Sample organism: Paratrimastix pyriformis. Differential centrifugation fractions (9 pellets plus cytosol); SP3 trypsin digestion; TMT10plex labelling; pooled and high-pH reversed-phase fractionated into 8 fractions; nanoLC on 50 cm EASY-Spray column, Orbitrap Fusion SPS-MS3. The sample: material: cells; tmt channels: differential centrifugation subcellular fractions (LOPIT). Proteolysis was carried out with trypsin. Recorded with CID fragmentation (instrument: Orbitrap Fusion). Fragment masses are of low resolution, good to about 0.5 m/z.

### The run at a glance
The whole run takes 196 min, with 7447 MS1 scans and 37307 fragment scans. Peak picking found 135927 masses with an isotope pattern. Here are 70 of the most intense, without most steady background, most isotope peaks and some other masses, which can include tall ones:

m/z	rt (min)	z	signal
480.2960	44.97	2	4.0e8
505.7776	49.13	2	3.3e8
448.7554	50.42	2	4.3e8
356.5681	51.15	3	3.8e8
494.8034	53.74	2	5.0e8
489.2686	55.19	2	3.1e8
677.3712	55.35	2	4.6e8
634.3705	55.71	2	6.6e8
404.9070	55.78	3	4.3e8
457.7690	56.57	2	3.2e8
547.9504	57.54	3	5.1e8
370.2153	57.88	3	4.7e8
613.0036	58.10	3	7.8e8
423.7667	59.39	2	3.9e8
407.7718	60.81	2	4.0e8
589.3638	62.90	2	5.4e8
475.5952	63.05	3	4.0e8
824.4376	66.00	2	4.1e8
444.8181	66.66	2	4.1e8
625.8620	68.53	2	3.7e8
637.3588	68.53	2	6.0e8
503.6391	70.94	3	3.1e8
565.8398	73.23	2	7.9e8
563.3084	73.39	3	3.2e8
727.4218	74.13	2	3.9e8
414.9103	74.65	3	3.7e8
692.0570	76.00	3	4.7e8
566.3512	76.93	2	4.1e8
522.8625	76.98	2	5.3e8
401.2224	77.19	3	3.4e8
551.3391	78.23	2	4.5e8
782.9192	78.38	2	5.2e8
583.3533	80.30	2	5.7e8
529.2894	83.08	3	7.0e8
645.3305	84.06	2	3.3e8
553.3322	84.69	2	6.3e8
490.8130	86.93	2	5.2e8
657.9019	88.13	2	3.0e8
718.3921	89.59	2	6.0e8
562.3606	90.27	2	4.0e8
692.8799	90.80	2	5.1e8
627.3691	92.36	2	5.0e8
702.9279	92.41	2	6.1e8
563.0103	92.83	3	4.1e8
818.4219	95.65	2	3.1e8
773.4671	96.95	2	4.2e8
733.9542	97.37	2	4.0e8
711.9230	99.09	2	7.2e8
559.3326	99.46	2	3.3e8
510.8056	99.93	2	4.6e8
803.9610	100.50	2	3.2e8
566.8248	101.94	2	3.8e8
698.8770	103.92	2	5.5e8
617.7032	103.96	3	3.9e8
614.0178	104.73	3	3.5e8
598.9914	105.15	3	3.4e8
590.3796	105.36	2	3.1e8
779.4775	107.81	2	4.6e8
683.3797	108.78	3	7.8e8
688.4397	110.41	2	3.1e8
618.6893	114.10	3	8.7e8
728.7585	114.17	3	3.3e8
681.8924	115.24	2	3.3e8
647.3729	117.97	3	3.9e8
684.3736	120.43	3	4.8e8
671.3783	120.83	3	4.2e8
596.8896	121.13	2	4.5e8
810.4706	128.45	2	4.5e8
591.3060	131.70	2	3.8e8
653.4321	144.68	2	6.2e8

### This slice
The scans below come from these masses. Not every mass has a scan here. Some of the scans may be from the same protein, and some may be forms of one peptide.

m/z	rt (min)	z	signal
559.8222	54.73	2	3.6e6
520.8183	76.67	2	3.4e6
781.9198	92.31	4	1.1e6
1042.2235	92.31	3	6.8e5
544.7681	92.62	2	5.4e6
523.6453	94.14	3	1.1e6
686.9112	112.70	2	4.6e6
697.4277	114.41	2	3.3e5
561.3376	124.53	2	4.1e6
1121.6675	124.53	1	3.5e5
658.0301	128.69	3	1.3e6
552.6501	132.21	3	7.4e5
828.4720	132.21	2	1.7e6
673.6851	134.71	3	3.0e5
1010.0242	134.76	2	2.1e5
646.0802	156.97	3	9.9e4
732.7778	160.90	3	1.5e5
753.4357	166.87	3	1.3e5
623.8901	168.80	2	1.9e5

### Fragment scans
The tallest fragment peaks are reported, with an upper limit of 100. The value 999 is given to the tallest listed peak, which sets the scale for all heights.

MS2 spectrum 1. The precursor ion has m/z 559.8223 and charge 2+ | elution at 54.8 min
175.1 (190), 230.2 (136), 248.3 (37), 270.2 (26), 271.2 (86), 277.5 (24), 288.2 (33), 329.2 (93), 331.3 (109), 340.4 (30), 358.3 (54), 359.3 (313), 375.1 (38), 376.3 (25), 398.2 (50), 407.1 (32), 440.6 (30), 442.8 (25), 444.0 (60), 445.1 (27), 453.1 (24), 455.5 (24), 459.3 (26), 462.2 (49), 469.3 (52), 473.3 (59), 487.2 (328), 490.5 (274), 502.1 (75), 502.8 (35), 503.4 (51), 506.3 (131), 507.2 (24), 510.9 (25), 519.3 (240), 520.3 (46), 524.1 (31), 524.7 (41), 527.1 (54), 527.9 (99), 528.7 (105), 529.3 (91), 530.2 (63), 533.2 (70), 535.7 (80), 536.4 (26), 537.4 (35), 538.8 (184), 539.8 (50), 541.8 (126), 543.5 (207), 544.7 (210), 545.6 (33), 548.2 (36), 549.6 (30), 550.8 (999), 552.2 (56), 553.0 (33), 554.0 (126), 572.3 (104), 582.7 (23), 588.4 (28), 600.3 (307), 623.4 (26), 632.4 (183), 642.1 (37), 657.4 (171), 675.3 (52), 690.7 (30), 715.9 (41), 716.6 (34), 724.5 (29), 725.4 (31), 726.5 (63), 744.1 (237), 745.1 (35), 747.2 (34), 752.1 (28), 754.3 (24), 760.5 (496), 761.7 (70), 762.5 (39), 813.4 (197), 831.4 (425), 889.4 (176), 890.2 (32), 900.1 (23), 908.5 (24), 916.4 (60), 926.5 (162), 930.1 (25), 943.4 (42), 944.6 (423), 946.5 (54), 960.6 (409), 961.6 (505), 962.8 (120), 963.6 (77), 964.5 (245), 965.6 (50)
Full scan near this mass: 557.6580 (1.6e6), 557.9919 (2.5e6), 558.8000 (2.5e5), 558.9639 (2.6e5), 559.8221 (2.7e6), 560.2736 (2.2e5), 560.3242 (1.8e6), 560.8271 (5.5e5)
Identified fragments:
175.1 → y1 +R
288.2 → y2 +L
375.1 → y3 +S
462.2 → y4 +S
519.3 → y5 +G
632.4 → y6 +I
760.5 → y7 +Q
359.3 → b1 +(tmt)-E
487.2 → b2 +Q
600.3 → b3 +I
657.4 → b4 +G
831.4 → b6 +SS
944.6 → b7 +L
270.2 → y2-H2O
271.2 → y2-NH3
469.3 → b2-H2O
813.4 → b6-H2O
926.5 → b7-H2O
331.3 → a1
459.3 → a2
572.3 → a3
550.8 → p-H2O++
520.3 → y5 13C
761.7 → y7 13C
Possible identities: {"(tmt)-EQIGSSLR": 0.99}

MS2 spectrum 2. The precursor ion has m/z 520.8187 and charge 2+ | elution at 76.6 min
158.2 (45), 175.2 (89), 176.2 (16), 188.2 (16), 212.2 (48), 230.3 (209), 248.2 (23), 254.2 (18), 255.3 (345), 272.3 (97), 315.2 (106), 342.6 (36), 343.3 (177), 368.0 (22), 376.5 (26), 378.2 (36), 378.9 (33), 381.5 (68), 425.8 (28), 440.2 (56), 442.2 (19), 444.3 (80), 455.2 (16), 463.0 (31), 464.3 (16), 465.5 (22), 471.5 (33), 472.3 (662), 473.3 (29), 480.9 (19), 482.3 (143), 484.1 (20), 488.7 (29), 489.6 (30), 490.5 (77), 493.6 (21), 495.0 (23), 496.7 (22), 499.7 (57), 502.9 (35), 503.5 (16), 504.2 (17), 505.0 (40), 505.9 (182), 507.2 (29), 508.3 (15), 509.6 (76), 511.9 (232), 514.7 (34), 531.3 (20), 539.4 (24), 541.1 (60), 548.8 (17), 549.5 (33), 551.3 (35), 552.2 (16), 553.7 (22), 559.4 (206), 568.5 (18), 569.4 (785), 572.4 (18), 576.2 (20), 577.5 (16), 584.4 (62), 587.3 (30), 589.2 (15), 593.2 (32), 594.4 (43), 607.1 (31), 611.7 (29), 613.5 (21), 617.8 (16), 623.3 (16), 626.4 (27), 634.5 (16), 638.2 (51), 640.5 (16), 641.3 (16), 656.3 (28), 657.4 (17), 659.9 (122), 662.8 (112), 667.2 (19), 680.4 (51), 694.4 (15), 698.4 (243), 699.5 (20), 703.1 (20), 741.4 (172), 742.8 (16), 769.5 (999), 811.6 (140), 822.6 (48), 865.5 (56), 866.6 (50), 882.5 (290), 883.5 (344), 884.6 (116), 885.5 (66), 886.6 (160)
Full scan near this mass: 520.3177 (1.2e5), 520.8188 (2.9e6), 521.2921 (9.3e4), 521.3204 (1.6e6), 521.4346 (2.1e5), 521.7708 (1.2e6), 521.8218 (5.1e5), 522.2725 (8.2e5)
Identified fragments:
175.2 → y1 +R
272.3 → y2 +P
482.3 → y4 +PL
569.4 → y5 +S
698.4 → y6 +E
343.3 → b1 +(tmt)-L
472.3 → b2 +E
559.4 → b3 +S
656.3 → b4 +P
769.5 → b5 +L
866.6 → b6 +P
680.4 → y6-H2O
315.2 → a1
444.3 → a2
531.3 → a3
511.9 → p-H2O++
473.3 → b2 13C
699.5 → y6 13C
Possible identities: {"(tmt)-LESPLPR": 0.99}

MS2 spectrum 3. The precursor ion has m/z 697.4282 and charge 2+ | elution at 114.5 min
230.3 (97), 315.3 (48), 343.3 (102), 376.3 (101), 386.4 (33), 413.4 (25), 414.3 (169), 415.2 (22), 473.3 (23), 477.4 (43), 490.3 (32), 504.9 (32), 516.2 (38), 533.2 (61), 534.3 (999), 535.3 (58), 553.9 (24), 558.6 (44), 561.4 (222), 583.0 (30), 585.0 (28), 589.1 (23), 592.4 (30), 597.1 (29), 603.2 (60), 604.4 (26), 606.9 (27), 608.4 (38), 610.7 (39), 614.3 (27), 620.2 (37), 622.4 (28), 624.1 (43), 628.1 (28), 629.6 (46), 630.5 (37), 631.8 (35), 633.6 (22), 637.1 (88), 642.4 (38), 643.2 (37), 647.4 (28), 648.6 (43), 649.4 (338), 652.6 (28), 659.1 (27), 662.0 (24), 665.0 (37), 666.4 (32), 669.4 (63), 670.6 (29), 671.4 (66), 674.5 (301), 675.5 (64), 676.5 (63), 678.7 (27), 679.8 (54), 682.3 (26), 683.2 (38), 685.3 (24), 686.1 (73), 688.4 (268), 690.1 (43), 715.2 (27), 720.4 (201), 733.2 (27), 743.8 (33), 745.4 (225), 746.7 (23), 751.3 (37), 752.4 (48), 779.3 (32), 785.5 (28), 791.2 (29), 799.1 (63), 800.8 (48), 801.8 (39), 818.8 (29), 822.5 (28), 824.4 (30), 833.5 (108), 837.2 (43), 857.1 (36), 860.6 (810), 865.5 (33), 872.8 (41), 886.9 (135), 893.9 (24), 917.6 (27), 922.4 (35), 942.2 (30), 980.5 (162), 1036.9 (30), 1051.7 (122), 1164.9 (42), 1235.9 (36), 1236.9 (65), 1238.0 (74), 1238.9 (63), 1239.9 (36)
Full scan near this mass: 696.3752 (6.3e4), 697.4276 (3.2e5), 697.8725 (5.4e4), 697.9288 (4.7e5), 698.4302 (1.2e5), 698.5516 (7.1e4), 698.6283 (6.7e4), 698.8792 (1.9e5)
Identified fragments:
376.3 → y1 +K(tmt)
477.4 → y2 +T
534.3 → y3 +G
649.4 → y4 +N(deam)
720.4 → y5 +A
833.5 → y6 +L
980.5 → y7 +F
1051.7 → y8 +A
343.3 → b1 +(tmt)-L
414.3 → b2 +A
561.4 → b3 +F
674.5 → b4 +L
745.4 → b5 +A
860.6 → b6 +N(deam)
917.6 → b7 +G
315.3 → a1
386.4 → a2
688.4 → p-H2O++
415.2 → b2 13C
535.3 → y3 13C
675.5 → b4 13C
Possible identities: {"(tmt)-LAFLAN(deam)GTK(tmt)": 0.99}

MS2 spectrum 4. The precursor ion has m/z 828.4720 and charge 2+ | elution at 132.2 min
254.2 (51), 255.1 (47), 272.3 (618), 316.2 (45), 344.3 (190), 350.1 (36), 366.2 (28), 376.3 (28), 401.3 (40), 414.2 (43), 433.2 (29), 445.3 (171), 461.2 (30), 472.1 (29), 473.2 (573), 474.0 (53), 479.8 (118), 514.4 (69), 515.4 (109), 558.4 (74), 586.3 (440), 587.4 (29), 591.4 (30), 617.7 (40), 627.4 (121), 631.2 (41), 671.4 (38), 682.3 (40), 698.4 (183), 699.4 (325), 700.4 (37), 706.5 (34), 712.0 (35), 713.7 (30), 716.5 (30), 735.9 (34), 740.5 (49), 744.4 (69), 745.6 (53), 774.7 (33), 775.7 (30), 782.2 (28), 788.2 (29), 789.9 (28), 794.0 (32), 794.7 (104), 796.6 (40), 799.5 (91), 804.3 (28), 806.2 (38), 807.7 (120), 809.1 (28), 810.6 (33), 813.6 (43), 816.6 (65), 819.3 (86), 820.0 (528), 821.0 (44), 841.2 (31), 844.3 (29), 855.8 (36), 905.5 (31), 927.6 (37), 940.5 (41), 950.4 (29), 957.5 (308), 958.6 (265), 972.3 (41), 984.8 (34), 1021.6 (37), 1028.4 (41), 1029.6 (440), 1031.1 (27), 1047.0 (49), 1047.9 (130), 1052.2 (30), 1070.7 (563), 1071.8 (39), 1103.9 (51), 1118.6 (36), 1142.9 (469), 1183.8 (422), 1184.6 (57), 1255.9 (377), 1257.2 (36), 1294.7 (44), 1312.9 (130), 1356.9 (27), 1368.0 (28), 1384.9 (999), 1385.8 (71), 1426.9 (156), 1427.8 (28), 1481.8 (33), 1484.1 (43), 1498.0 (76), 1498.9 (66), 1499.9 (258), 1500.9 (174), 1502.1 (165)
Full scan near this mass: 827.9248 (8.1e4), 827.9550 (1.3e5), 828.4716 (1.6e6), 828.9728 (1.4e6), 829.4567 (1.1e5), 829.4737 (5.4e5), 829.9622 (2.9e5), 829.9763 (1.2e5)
Identified fragments:
272.3 → y2 +PR
401.3 → y3 +E
514.4 → y4 +L
627.4 → y5 +L
698.4 → y6 +A
957.5 → y8 +QM
479.8 → y8++
1070.7 → y9 +L
1183.8 → y10 +I
1312.9 → y11 +E
344.3 → b1 +(tmt)-N
473.2 → b2 +E
586.3 → b3 +I
699.4 → b4 +L
1029.6 → b7 +QMA
1142.9 → b8 +L
1255.9 → b9 +L
1384.9 → b10 +E
1481.8 → b11 +P
254.2 → y2-H2O
1294.7 → y11-H2O
810.6 → b5-NH3
316.2 → a1
445.3 → a2
558.4 → a3
671.4 → a4
799.5 → a5
819.3 → p-H2O++
587.4 → b3 13C
700.4 → b4 13C
1071.8 → y9 13C
1385.8 → b10 13C
Possible identities: {"(tmt)-NEILQMALLEPR": 0.99}

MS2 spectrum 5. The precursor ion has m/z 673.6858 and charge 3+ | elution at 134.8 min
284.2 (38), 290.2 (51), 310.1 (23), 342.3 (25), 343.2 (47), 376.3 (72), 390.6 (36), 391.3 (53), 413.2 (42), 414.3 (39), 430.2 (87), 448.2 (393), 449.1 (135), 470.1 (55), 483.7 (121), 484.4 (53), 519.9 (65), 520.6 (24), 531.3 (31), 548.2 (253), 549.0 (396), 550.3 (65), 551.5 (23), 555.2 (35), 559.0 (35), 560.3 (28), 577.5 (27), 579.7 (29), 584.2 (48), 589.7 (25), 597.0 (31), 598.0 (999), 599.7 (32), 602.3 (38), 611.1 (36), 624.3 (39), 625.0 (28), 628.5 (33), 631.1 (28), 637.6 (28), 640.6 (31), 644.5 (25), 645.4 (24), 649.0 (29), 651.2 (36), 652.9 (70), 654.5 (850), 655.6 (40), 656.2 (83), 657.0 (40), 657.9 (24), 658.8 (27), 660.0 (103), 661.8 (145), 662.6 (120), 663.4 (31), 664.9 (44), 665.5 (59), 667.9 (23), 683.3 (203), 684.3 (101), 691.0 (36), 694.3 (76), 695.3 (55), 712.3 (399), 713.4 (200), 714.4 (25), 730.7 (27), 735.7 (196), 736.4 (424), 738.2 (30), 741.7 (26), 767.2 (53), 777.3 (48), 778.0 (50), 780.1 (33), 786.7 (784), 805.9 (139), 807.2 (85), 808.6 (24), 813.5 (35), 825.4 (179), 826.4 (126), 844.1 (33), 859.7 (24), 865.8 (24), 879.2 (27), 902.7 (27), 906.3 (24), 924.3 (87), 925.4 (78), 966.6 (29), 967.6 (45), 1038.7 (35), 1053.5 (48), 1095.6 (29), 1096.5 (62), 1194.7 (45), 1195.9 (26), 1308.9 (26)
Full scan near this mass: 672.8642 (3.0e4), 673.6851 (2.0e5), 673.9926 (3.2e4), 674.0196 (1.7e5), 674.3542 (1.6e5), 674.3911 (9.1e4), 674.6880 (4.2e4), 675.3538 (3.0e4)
Identified fragments:
290.2 → y2 +DR
448.2 → y4 +GT
549.0 → y5 +T
712.3 → y6 +Y
825.4 → y7 +I
413.2 → y7++
924.3 → y8 +V
1053.5 → y9 +E
343.2 → b1 +(tmt)-L
555.2 → b3 +PD
683.3 → b4 +Q
483.7 → b6++ +PW
1095.6 → b7 +E
548.2 → b7++
598.0 → b8++ +V
654.5 → b9++ +I
735.7 → b10++ +Y
786.7 → b11++ +T
430.2 → y4-H2O
660.0 → y11-H2O++
805.9 → b12-H2O++
449.1 → y4 13C
684.3 → b4 13C
713.4 → y6 13C
Possible identities: {"(tmt)-LPDQPWEVIYTGTDR": 0.99}

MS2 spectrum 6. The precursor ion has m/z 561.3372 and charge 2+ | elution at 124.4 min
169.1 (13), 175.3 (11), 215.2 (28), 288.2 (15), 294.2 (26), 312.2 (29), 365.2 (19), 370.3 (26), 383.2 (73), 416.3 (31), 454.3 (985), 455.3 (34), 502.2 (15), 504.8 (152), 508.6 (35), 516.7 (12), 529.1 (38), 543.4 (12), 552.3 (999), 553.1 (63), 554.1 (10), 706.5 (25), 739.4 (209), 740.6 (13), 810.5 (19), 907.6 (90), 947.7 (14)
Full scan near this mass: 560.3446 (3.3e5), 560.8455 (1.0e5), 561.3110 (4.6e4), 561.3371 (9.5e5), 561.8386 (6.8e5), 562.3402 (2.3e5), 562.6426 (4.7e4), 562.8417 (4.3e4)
Identified fragments:
288.2 → y2 +IR
416.3 → y3 +Q
739.4 → y6 +PLL
370.3 → y6++
907.6 → y8 +PA
454.3 → y8++
504.8 → y9++ +T
215.2 → b2 +(ac)-AT
312.2 → b3 +P
383.2 → b4 +A
706.5 → b7 +PLL
947.7 → b9 +QI
294.2 → b3-H2O
365.2 → b4-H2O
552.3 → p-H2O++
740.6 → y6 13C
Possible identities: {"(ac)-ATPAPLLQIR": 0.99}

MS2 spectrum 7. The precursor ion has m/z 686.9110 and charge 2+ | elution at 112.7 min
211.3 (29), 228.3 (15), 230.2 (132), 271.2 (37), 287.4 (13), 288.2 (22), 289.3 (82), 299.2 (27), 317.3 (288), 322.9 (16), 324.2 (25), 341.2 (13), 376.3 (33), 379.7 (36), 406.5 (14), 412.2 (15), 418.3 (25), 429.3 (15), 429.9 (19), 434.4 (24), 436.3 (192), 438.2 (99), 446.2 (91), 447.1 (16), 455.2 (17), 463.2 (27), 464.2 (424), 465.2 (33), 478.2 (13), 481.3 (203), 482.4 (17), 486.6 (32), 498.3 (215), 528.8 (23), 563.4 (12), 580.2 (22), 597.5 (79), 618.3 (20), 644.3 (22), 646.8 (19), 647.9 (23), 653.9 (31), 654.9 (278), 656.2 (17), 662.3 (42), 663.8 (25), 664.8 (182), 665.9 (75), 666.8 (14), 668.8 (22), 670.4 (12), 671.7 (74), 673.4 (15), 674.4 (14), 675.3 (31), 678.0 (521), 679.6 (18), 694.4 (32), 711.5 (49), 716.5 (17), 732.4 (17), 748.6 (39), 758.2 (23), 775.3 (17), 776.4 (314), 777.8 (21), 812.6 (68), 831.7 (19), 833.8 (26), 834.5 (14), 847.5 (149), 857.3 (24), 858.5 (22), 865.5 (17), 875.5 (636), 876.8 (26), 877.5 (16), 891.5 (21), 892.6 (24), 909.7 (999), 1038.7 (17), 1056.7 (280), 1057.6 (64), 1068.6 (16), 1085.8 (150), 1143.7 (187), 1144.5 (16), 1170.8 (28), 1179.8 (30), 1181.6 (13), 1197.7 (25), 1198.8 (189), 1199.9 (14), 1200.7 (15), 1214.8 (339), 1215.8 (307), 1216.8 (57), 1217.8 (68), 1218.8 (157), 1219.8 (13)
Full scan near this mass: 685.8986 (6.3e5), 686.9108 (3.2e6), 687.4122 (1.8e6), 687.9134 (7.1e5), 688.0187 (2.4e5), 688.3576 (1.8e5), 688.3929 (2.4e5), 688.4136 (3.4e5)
Identified fragments:
288.2 → y2 +LR
498.3 → y4 +PL
597.5 → y5 +V
299.2 → y5++
711.5 → y6 +N
812.6 → y7 +T
909.7 → y8 +P
1056.7 → y9 +F
317.3 → b1 +(tmt)-S
464.2 → b2 +F
662.3 → b4 +PT
776.4 → b5 +N
875.5 → b6 +V
1085.8 → b8 +PL
1198.8 → b9 +L
271.2 → y2-NH3
481.3 → y4-NH3
891.5 → y8-H2O
892.6 → y8-NH3
446.2 → b2-H2O
644.3 → b4-H2O
289.3 → a1
436.3 → a2
847.5 → a6
1170.8 → a9
678.0 → p-H2O++
447.1 → b2-H2O 13C
465.2 → b2 13C
482.4 → y4-NH3 13C
1199.9 → b9 13C
Possible identities: {"(tmt)-SFPTNVPLLR": 0.90, "(tmt)-SFPTNVPLIR": 0.05}
The sequence fits with Ile and with Leu.

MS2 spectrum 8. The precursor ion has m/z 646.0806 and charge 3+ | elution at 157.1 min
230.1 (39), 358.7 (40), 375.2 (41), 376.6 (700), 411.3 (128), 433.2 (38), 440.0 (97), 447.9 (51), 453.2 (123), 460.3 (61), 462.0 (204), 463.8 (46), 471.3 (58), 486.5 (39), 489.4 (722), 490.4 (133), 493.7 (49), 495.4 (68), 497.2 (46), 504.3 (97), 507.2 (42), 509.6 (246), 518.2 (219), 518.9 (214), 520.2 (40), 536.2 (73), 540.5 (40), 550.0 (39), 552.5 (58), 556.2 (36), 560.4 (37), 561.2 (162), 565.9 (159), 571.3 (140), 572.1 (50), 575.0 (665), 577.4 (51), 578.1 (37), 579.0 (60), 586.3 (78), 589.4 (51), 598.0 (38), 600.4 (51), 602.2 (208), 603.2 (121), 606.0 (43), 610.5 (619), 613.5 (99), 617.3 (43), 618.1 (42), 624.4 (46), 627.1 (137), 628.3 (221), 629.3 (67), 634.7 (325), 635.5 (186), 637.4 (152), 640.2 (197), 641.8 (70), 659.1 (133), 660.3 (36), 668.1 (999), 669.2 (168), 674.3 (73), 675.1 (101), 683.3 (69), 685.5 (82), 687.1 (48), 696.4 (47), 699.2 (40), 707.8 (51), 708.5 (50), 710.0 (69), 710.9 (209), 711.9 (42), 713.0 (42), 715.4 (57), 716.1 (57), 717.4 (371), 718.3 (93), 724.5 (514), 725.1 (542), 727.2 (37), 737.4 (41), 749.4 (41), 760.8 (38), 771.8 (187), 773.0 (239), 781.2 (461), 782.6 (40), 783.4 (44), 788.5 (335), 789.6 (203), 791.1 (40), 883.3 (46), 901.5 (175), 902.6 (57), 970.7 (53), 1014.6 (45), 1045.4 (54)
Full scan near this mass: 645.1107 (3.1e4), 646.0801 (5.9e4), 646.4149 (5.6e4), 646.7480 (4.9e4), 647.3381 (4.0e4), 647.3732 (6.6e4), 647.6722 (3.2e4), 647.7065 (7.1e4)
Identified fragments:
489.4 → y2 +LK(tmt)
717.4 → y4 +DI
788.5 → y5 +A
901.5 → y6 +I
1014.6 → y7 +L
627.1 → y9++ +HT
571.3 → b3 +(tmt)-VLE
411.3 → b5++ +IH
462.0 → b6++ +T
518.2 → b7++ +L
575.0 → b8++ +I
610.5 → b9++ +A
668.1 → b10++ +D
724.5 → b11++ +I
781.2 → b12++ +L
565.9 → b8-H2O++
659.1 → b10-H2O++
640.2 → p-H2O+++
490.4 → y2 13C
718.3 → y4 13C
789.6 → y5 13C
902.6 → y6 13C
Possible identities: {"(tmt)-VLEIHTLIADILK(tmt)": 0.99}

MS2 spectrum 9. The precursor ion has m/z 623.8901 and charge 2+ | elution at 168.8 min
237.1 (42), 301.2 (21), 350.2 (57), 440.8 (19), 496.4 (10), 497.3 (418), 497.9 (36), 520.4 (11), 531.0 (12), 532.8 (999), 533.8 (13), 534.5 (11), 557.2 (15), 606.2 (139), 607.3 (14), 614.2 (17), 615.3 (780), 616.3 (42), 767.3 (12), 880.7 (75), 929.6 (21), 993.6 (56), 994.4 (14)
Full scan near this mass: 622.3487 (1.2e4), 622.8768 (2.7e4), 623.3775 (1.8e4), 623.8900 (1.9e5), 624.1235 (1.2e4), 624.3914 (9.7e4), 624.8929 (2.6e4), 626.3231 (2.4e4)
Identified fragments: nothing assigned
Possible identities: unidentified

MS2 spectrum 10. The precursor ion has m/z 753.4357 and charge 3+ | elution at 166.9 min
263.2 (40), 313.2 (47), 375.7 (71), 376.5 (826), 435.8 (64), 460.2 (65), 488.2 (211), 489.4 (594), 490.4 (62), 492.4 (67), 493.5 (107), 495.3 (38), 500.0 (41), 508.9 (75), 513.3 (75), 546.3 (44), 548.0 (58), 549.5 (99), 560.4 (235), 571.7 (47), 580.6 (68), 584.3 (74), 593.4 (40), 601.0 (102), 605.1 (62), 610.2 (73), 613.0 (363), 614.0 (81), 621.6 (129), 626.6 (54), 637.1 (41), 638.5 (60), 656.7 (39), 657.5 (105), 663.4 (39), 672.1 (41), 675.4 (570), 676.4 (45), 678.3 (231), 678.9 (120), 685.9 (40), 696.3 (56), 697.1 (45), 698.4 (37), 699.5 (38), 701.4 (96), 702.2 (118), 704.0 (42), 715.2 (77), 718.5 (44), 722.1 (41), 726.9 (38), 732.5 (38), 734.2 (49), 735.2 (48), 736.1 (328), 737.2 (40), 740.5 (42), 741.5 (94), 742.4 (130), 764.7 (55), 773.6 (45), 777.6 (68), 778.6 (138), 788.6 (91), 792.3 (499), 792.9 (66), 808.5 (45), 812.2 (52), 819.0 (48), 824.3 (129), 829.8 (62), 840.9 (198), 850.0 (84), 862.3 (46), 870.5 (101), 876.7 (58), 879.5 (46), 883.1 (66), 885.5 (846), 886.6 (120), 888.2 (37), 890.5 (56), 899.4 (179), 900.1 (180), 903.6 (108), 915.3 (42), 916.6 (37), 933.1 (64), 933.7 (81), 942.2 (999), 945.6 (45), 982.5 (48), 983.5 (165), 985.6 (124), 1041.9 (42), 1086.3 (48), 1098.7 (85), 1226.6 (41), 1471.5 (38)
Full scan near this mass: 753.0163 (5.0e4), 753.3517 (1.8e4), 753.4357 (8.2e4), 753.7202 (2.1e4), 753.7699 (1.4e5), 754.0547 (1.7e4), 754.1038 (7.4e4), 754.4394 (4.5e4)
Identified fragments:
376.5 → y1 +K(tmt)
489.4 → y2 +L
560.4 → y3 +A
675.4 → y4 +D
788.6 → y5 +I
903.6 → y6 +D
638.5 → y10++
513.3 → b3 +(tmt)-VAI
626.6 → b4 +L
741.5 → b5 +D
870.5 → b6 +E
983.5 → b7 +I
1098.7 → b8 +D
593.4 → b9++ +S
678.3 → b11++ +GL
736.1 → b12++ +D
792.3 → b13++ +I
850.0 → b14++ +D
885.5 → b15++ +A
942.2 → b16++ +L
657.5 → y4-H2O
495.3 → b3-H2O
613.0 → b10-H2O++
840.9 → b14-H2O++
490.4 → y2 13C
676.4 → y4 13C
Possible identities: {"(tmt)-VAILDEIDSGLDIDALK(tmt)": 0.99}

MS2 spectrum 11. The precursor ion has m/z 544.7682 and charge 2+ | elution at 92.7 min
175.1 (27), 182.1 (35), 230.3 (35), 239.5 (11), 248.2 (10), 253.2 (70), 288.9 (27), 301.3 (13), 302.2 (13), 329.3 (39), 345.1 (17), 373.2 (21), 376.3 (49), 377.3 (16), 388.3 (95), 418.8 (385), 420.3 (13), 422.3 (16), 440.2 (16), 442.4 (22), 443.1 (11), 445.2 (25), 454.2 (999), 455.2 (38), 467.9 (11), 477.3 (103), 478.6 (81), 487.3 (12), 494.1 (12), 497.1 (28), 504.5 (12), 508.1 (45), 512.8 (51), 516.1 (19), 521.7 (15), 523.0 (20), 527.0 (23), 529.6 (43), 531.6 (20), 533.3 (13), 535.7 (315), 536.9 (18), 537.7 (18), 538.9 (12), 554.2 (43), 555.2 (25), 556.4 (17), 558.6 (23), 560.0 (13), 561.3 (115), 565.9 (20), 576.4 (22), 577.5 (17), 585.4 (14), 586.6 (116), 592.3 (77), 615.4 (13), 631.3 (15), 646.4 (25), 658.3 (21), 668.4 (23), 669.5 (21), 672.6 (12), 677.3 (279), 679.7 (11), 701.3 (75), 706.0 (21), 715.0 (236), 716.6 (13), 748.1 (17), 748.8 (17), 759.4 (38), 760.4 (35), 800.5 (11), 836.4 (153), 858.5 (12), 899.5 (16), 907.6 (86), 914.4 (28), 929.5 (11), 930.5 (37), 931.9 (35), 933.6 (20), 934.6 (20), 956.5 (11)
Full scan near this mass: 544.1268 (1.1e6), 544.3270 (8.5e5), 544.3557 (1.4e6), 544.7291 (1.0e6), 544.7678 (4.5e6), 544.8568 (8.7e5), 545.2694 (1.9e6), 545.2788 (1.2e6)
Identified fragments: nothing assigned
Possible identities: unidentified

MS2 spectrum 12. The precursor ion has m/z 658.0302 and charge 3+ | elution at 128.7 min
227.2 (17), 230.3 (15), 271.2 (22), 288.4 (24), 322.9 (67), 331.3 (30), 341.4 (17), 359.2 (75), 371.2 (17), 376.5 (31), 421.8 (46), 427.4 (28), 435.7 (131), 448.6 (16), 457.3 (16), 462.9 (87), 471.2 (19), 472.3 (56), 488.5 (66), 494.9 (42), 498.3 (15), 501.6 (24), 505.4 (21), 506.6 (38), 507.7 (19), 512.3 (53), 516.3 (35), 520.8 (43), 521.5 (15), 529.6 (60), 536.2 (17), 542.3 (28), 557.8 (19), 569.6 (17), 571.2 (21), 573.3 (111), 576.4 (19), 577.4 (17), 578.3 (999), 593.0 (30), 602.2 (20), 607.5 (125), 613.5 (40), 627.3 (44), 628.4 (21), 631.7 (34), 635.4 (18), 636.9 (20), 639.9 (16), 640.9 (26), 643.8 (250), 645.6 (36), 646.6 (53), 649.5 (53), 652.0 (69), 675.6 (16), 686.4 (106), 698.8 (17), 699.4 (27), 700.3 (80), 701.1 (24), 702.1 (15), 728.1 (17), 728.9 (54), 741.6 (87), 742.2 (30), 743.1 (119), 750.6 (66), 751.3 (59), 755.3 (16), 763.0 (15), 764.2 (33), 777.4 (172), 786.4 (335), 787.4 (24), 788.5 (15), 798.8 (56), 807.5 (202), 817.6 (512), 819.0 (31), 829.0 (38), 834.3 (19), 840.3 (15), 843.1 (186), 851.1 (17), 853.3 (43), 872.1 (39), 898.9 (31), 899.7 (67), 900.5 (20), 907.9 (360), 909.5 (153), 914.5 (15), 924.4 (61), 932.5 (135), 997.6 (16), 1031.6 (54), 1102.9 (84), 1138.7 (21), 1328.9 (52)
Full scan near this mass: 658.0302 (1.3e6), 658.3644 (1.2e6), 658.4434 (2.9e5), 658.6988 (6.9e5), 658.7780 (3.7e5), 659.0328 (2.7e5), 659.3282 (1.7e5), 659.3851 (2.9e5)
Identified fragments:
288.4 → y2 +LR
472.3 → y4 +AI
573.3 → y5 +T
686.4 → y6 +L
817.6 → y7 +M
932.5 → y8 +D
1031.6 → y9 +V
516.3 → y9++
1102.9 → y10 +A
1328.9 → y12 +PE
743.1 → y13++ +R
807.5 → y14++ +E
359.2 → b1 +(tmt)-E
488.5 → b2 +E
741.6 → b4 +RP
435.7 → b5++ +E
520.8 → b7++ +AV
578.3 → b8++ +D
643.8 → b9++ +M
700.3 → b10++ +L
786.4 → b12++ +TA
843.1 → b13++ +I
899.7 → b14++ +L
271.2 → y2-NH3
607.5 → y11-H2O++
777.4 → b12-H2O++
331.3 → a1
Possible identities: {"(tmt)-EERPEAVDMLTAILR": 0.99}

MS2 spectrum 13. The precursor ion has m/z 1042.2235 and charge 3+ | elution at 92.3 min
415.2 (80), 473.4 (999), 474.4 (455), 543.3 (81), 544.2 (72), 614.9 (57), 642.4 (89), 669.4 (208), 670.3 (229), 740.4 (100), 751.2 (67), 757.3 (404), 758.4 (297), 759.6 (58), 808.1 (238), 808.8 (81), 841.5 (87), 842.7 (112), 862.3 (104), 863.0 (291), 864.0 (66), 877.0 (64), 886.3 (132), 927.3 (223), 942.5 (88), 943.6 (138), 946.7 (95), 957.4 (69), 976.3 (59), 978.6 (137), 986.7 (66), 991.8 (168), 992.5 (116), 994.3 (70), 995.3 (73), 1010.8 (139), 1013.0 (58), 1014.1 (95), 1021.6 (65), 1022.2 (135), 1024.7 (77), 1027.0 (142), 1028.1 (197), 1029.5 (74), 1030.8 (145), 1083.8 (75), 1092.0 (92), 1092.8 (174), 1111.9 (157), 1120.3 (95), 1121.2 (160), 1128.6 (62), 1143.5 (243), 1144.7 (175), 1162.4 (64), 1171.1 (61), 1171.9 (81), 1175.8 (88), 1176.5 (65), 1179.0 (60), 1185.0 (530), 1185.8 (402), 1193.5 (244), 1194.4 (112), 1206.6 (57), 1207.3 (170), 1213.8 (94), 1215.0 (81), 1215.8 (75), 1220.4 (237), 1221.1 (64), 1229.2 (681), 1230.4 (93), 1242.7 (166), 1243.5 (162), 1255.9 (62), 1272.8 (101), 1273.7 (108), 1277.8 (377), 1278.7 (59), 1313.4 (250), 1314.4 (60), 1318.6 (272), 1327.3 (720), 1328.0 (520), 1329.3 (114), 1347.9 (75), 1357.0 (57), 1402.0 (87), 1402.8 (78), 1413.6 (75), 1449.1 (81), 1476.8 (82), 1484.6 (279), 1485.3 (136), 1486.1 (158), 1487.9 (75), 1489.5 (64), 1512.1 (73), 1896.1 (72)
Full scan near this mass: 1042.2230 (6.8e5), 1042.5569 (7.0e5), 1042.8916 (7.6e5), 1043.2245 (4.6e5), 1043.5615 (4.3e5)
Identified fragments:
473.4 → y2 +PK(tmt)
669.4 → y4 +PV
740.4 → y5 +A
841.5 → y6 +T
942.5 → y7 +T
1213.8 → y10 +ASL
863.0 → y15++
927.3 → y16++ +E
991.8 → y17++ +E
1120.3 → y19++ +QE
1185.0 → y20++ +E
415.2 → b2 +(tmt)-AN
543.3 → b3 +Q
642.4 → b4 +V
757.3 → b5 +D
886.3 → b6 +E
1143.5 → b8 +QE
808.1 → b12++
1092.0 → b18++
1193.5 → b20++ +TT
1175.8 → y20-H2O++
1144.7 → b8 13C
1215.0 → y10 13C
Possible identities: {"(tmt)-ANQVDEQEEEGRPTVASLTTAPVPK(tmt)": 0.99}

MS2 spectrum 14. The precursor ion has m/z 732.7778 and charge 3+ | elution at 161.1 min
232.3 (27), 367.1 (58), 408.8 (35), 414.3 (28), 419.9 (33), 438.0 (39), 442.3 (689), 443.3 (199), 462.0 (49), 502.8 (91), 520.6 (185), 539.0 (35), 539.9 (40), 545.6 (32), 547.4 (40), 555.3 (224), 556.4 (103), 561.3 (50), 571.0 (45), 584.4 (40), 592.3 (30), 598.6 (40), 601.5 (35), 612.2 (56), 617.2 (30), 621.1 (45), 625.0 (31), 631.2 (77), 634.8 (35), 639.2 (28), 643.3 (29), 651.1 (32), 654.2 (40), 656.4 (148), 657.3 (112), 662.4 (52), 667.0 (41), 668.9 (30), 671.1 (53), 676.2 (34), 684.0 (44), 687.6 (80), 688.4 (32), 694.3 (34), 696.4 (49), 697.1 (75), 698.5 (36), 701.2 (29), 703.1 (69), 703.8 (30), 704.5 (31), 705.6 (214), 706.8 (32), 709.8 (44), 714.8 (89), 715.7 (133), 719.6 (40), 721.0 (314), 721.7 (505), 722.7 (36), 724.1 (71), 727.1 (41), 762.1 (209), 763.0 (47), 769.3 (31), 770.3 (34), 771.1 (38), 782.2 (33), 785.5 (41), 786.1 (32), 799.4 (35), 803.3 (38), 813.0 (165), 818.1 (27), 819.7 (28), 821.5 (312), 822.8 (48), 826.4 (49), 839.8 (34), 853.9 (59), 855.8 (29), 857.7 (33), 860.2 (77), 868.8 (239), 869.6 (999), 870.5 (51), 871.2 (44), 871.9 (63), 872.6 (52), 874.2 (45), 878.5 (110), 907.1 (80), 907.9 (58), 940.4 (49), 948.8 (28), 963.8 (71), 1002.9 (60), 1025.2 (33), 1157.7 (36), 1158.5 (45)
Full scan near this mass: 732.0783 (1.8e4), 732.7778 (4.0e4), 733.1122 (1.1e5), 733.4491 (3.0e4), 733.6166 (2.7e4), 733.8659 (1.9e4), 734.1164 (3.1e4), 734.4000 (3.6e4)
Identified fragments:
442.3 → y4
656.4 → y6 +TI
1157.7 → y11
520.6 → b8++
714.8 → b12++
878.5 → b15++ +LTI
705.6 → b12-H2O++
762.1 → b13-H2O++
555.3 → y5 or b3
821.5 → y16++ or b14++
443.3 → y4 13C
Possible identities: {"(tmt)-LIVVATNVAETSLTIPGIR": 0.65}

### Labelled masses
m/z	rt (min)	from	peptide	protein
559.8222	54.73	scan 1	(tmt)-EQIGSSLR	a variant or close relative of Cell division cycle protein 27 (A0ABQ8ULF0)
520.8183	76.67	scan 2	(tmt)-LESPLPR	Cell division cycle protein 27 (A0ABQ8ULF0)
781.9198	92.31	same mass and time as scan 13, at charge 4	(tmt)-ANQVDEQEEEGRPTVASLTTAPVPK(tmt)	a variant or close relative of Cell division cycle protein 27 (A0ABQ8ULF0)
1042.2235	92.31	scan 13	(tmt)-ANQVDEQEEEGRPTVASLTTAPVPK(tmt)	a variant or close relative of Cell division cycle protein 27 (A0ABQ8ULF0)
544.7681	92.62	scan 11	not assigned	-
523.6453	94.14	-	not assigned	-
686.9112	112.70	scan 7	(tmt)-SFPTNVPLLR	Cell division cycle protein 27 (A0ABQ8ULF0)
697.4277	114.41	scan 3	(tmt)-LAFLAN(deam)GTK(tmt)	E3 ubiquitin-protein ligase HECTD1 (A0ABQ8UNF3)
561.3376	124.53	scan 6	(ac)-ATPAPLLQIR	Iron-sulfur cluster assembly ATPase SufC (A0ABQ8UCB6)
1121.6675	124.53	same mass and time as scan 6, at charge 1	(ac)-ATPAPLLQIR	Iron-sulfur cluster assembly ATPase SufC (A0ABQ8UCB6)
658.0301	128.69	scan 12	(tmt)-EERPEAVDMLTAILR	Cell division cycle protein 27 (A0ABQ8ULF0)
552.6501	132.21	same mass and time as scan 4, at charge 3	(tmt)-NEILQMALLEPR	Iron-sulfur cluster assembly ATPase SufC (A0ABQ8UCB6)
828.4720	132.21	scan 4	(tmt)-NEILQMALLEPR	Iron-sulfur cluster assembly ATPase SufC (A0ABQ8UCB6)
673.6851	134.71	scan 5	(tmt)-LPDQPWEVIYTGTDR	E3 ubiquitin-protein ligase HECTD1 (A0ABQ8UNF3)
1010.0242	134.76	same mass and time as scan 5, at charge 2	(tmt)-LPDQPWEVIYTGTDR	E3 ubiquitin-protein ligase HECTD1 (A0ABQ8UNF3)
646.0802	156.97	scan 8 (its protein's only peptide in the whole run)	(tmt)-VLEIHTLIADILK(tmt)	C9orf72-like protein family (A0ABQ8UKA9) (rests on one peptide)
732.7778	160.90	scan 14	(tmt)-LIVVATNVAETSLTIPGIR (uncertain)	ATP-dependent RNA helicase DEAH13 (A0ABQ8UIW9), if the peptide is right
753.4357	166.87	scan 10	(tmt)-VAILDEIDSGLDIDALK(tmt)	Iron-sulfur cluster assembly ATPase SufC (A0ABQ8UCB6)
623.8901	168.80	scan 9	not assigned	-

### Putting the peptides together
- Scans 1, 2, 7, 12 and 13: 5 peptides of Cell division cycle protein 27 (PAPYR_3745, A0ABQ8ULF0) or of its close relatives.
- Scans 3 and 5: 2 peptides of E3 ubiquitin-protein ligase HECTD1 (PAPYR_2937, A0ABQ8UNF3). These scans cover residues 10-18 and 223-237 of its 459 residues.
- Scans 4, 6 and 10: 3 peptides of Iron-sulfur cluster assembly ATPase SufC (PAPYR_9323, A0ABQ8UCB6). These scans cover residues 2-11 and 163-191 of its 295 residues.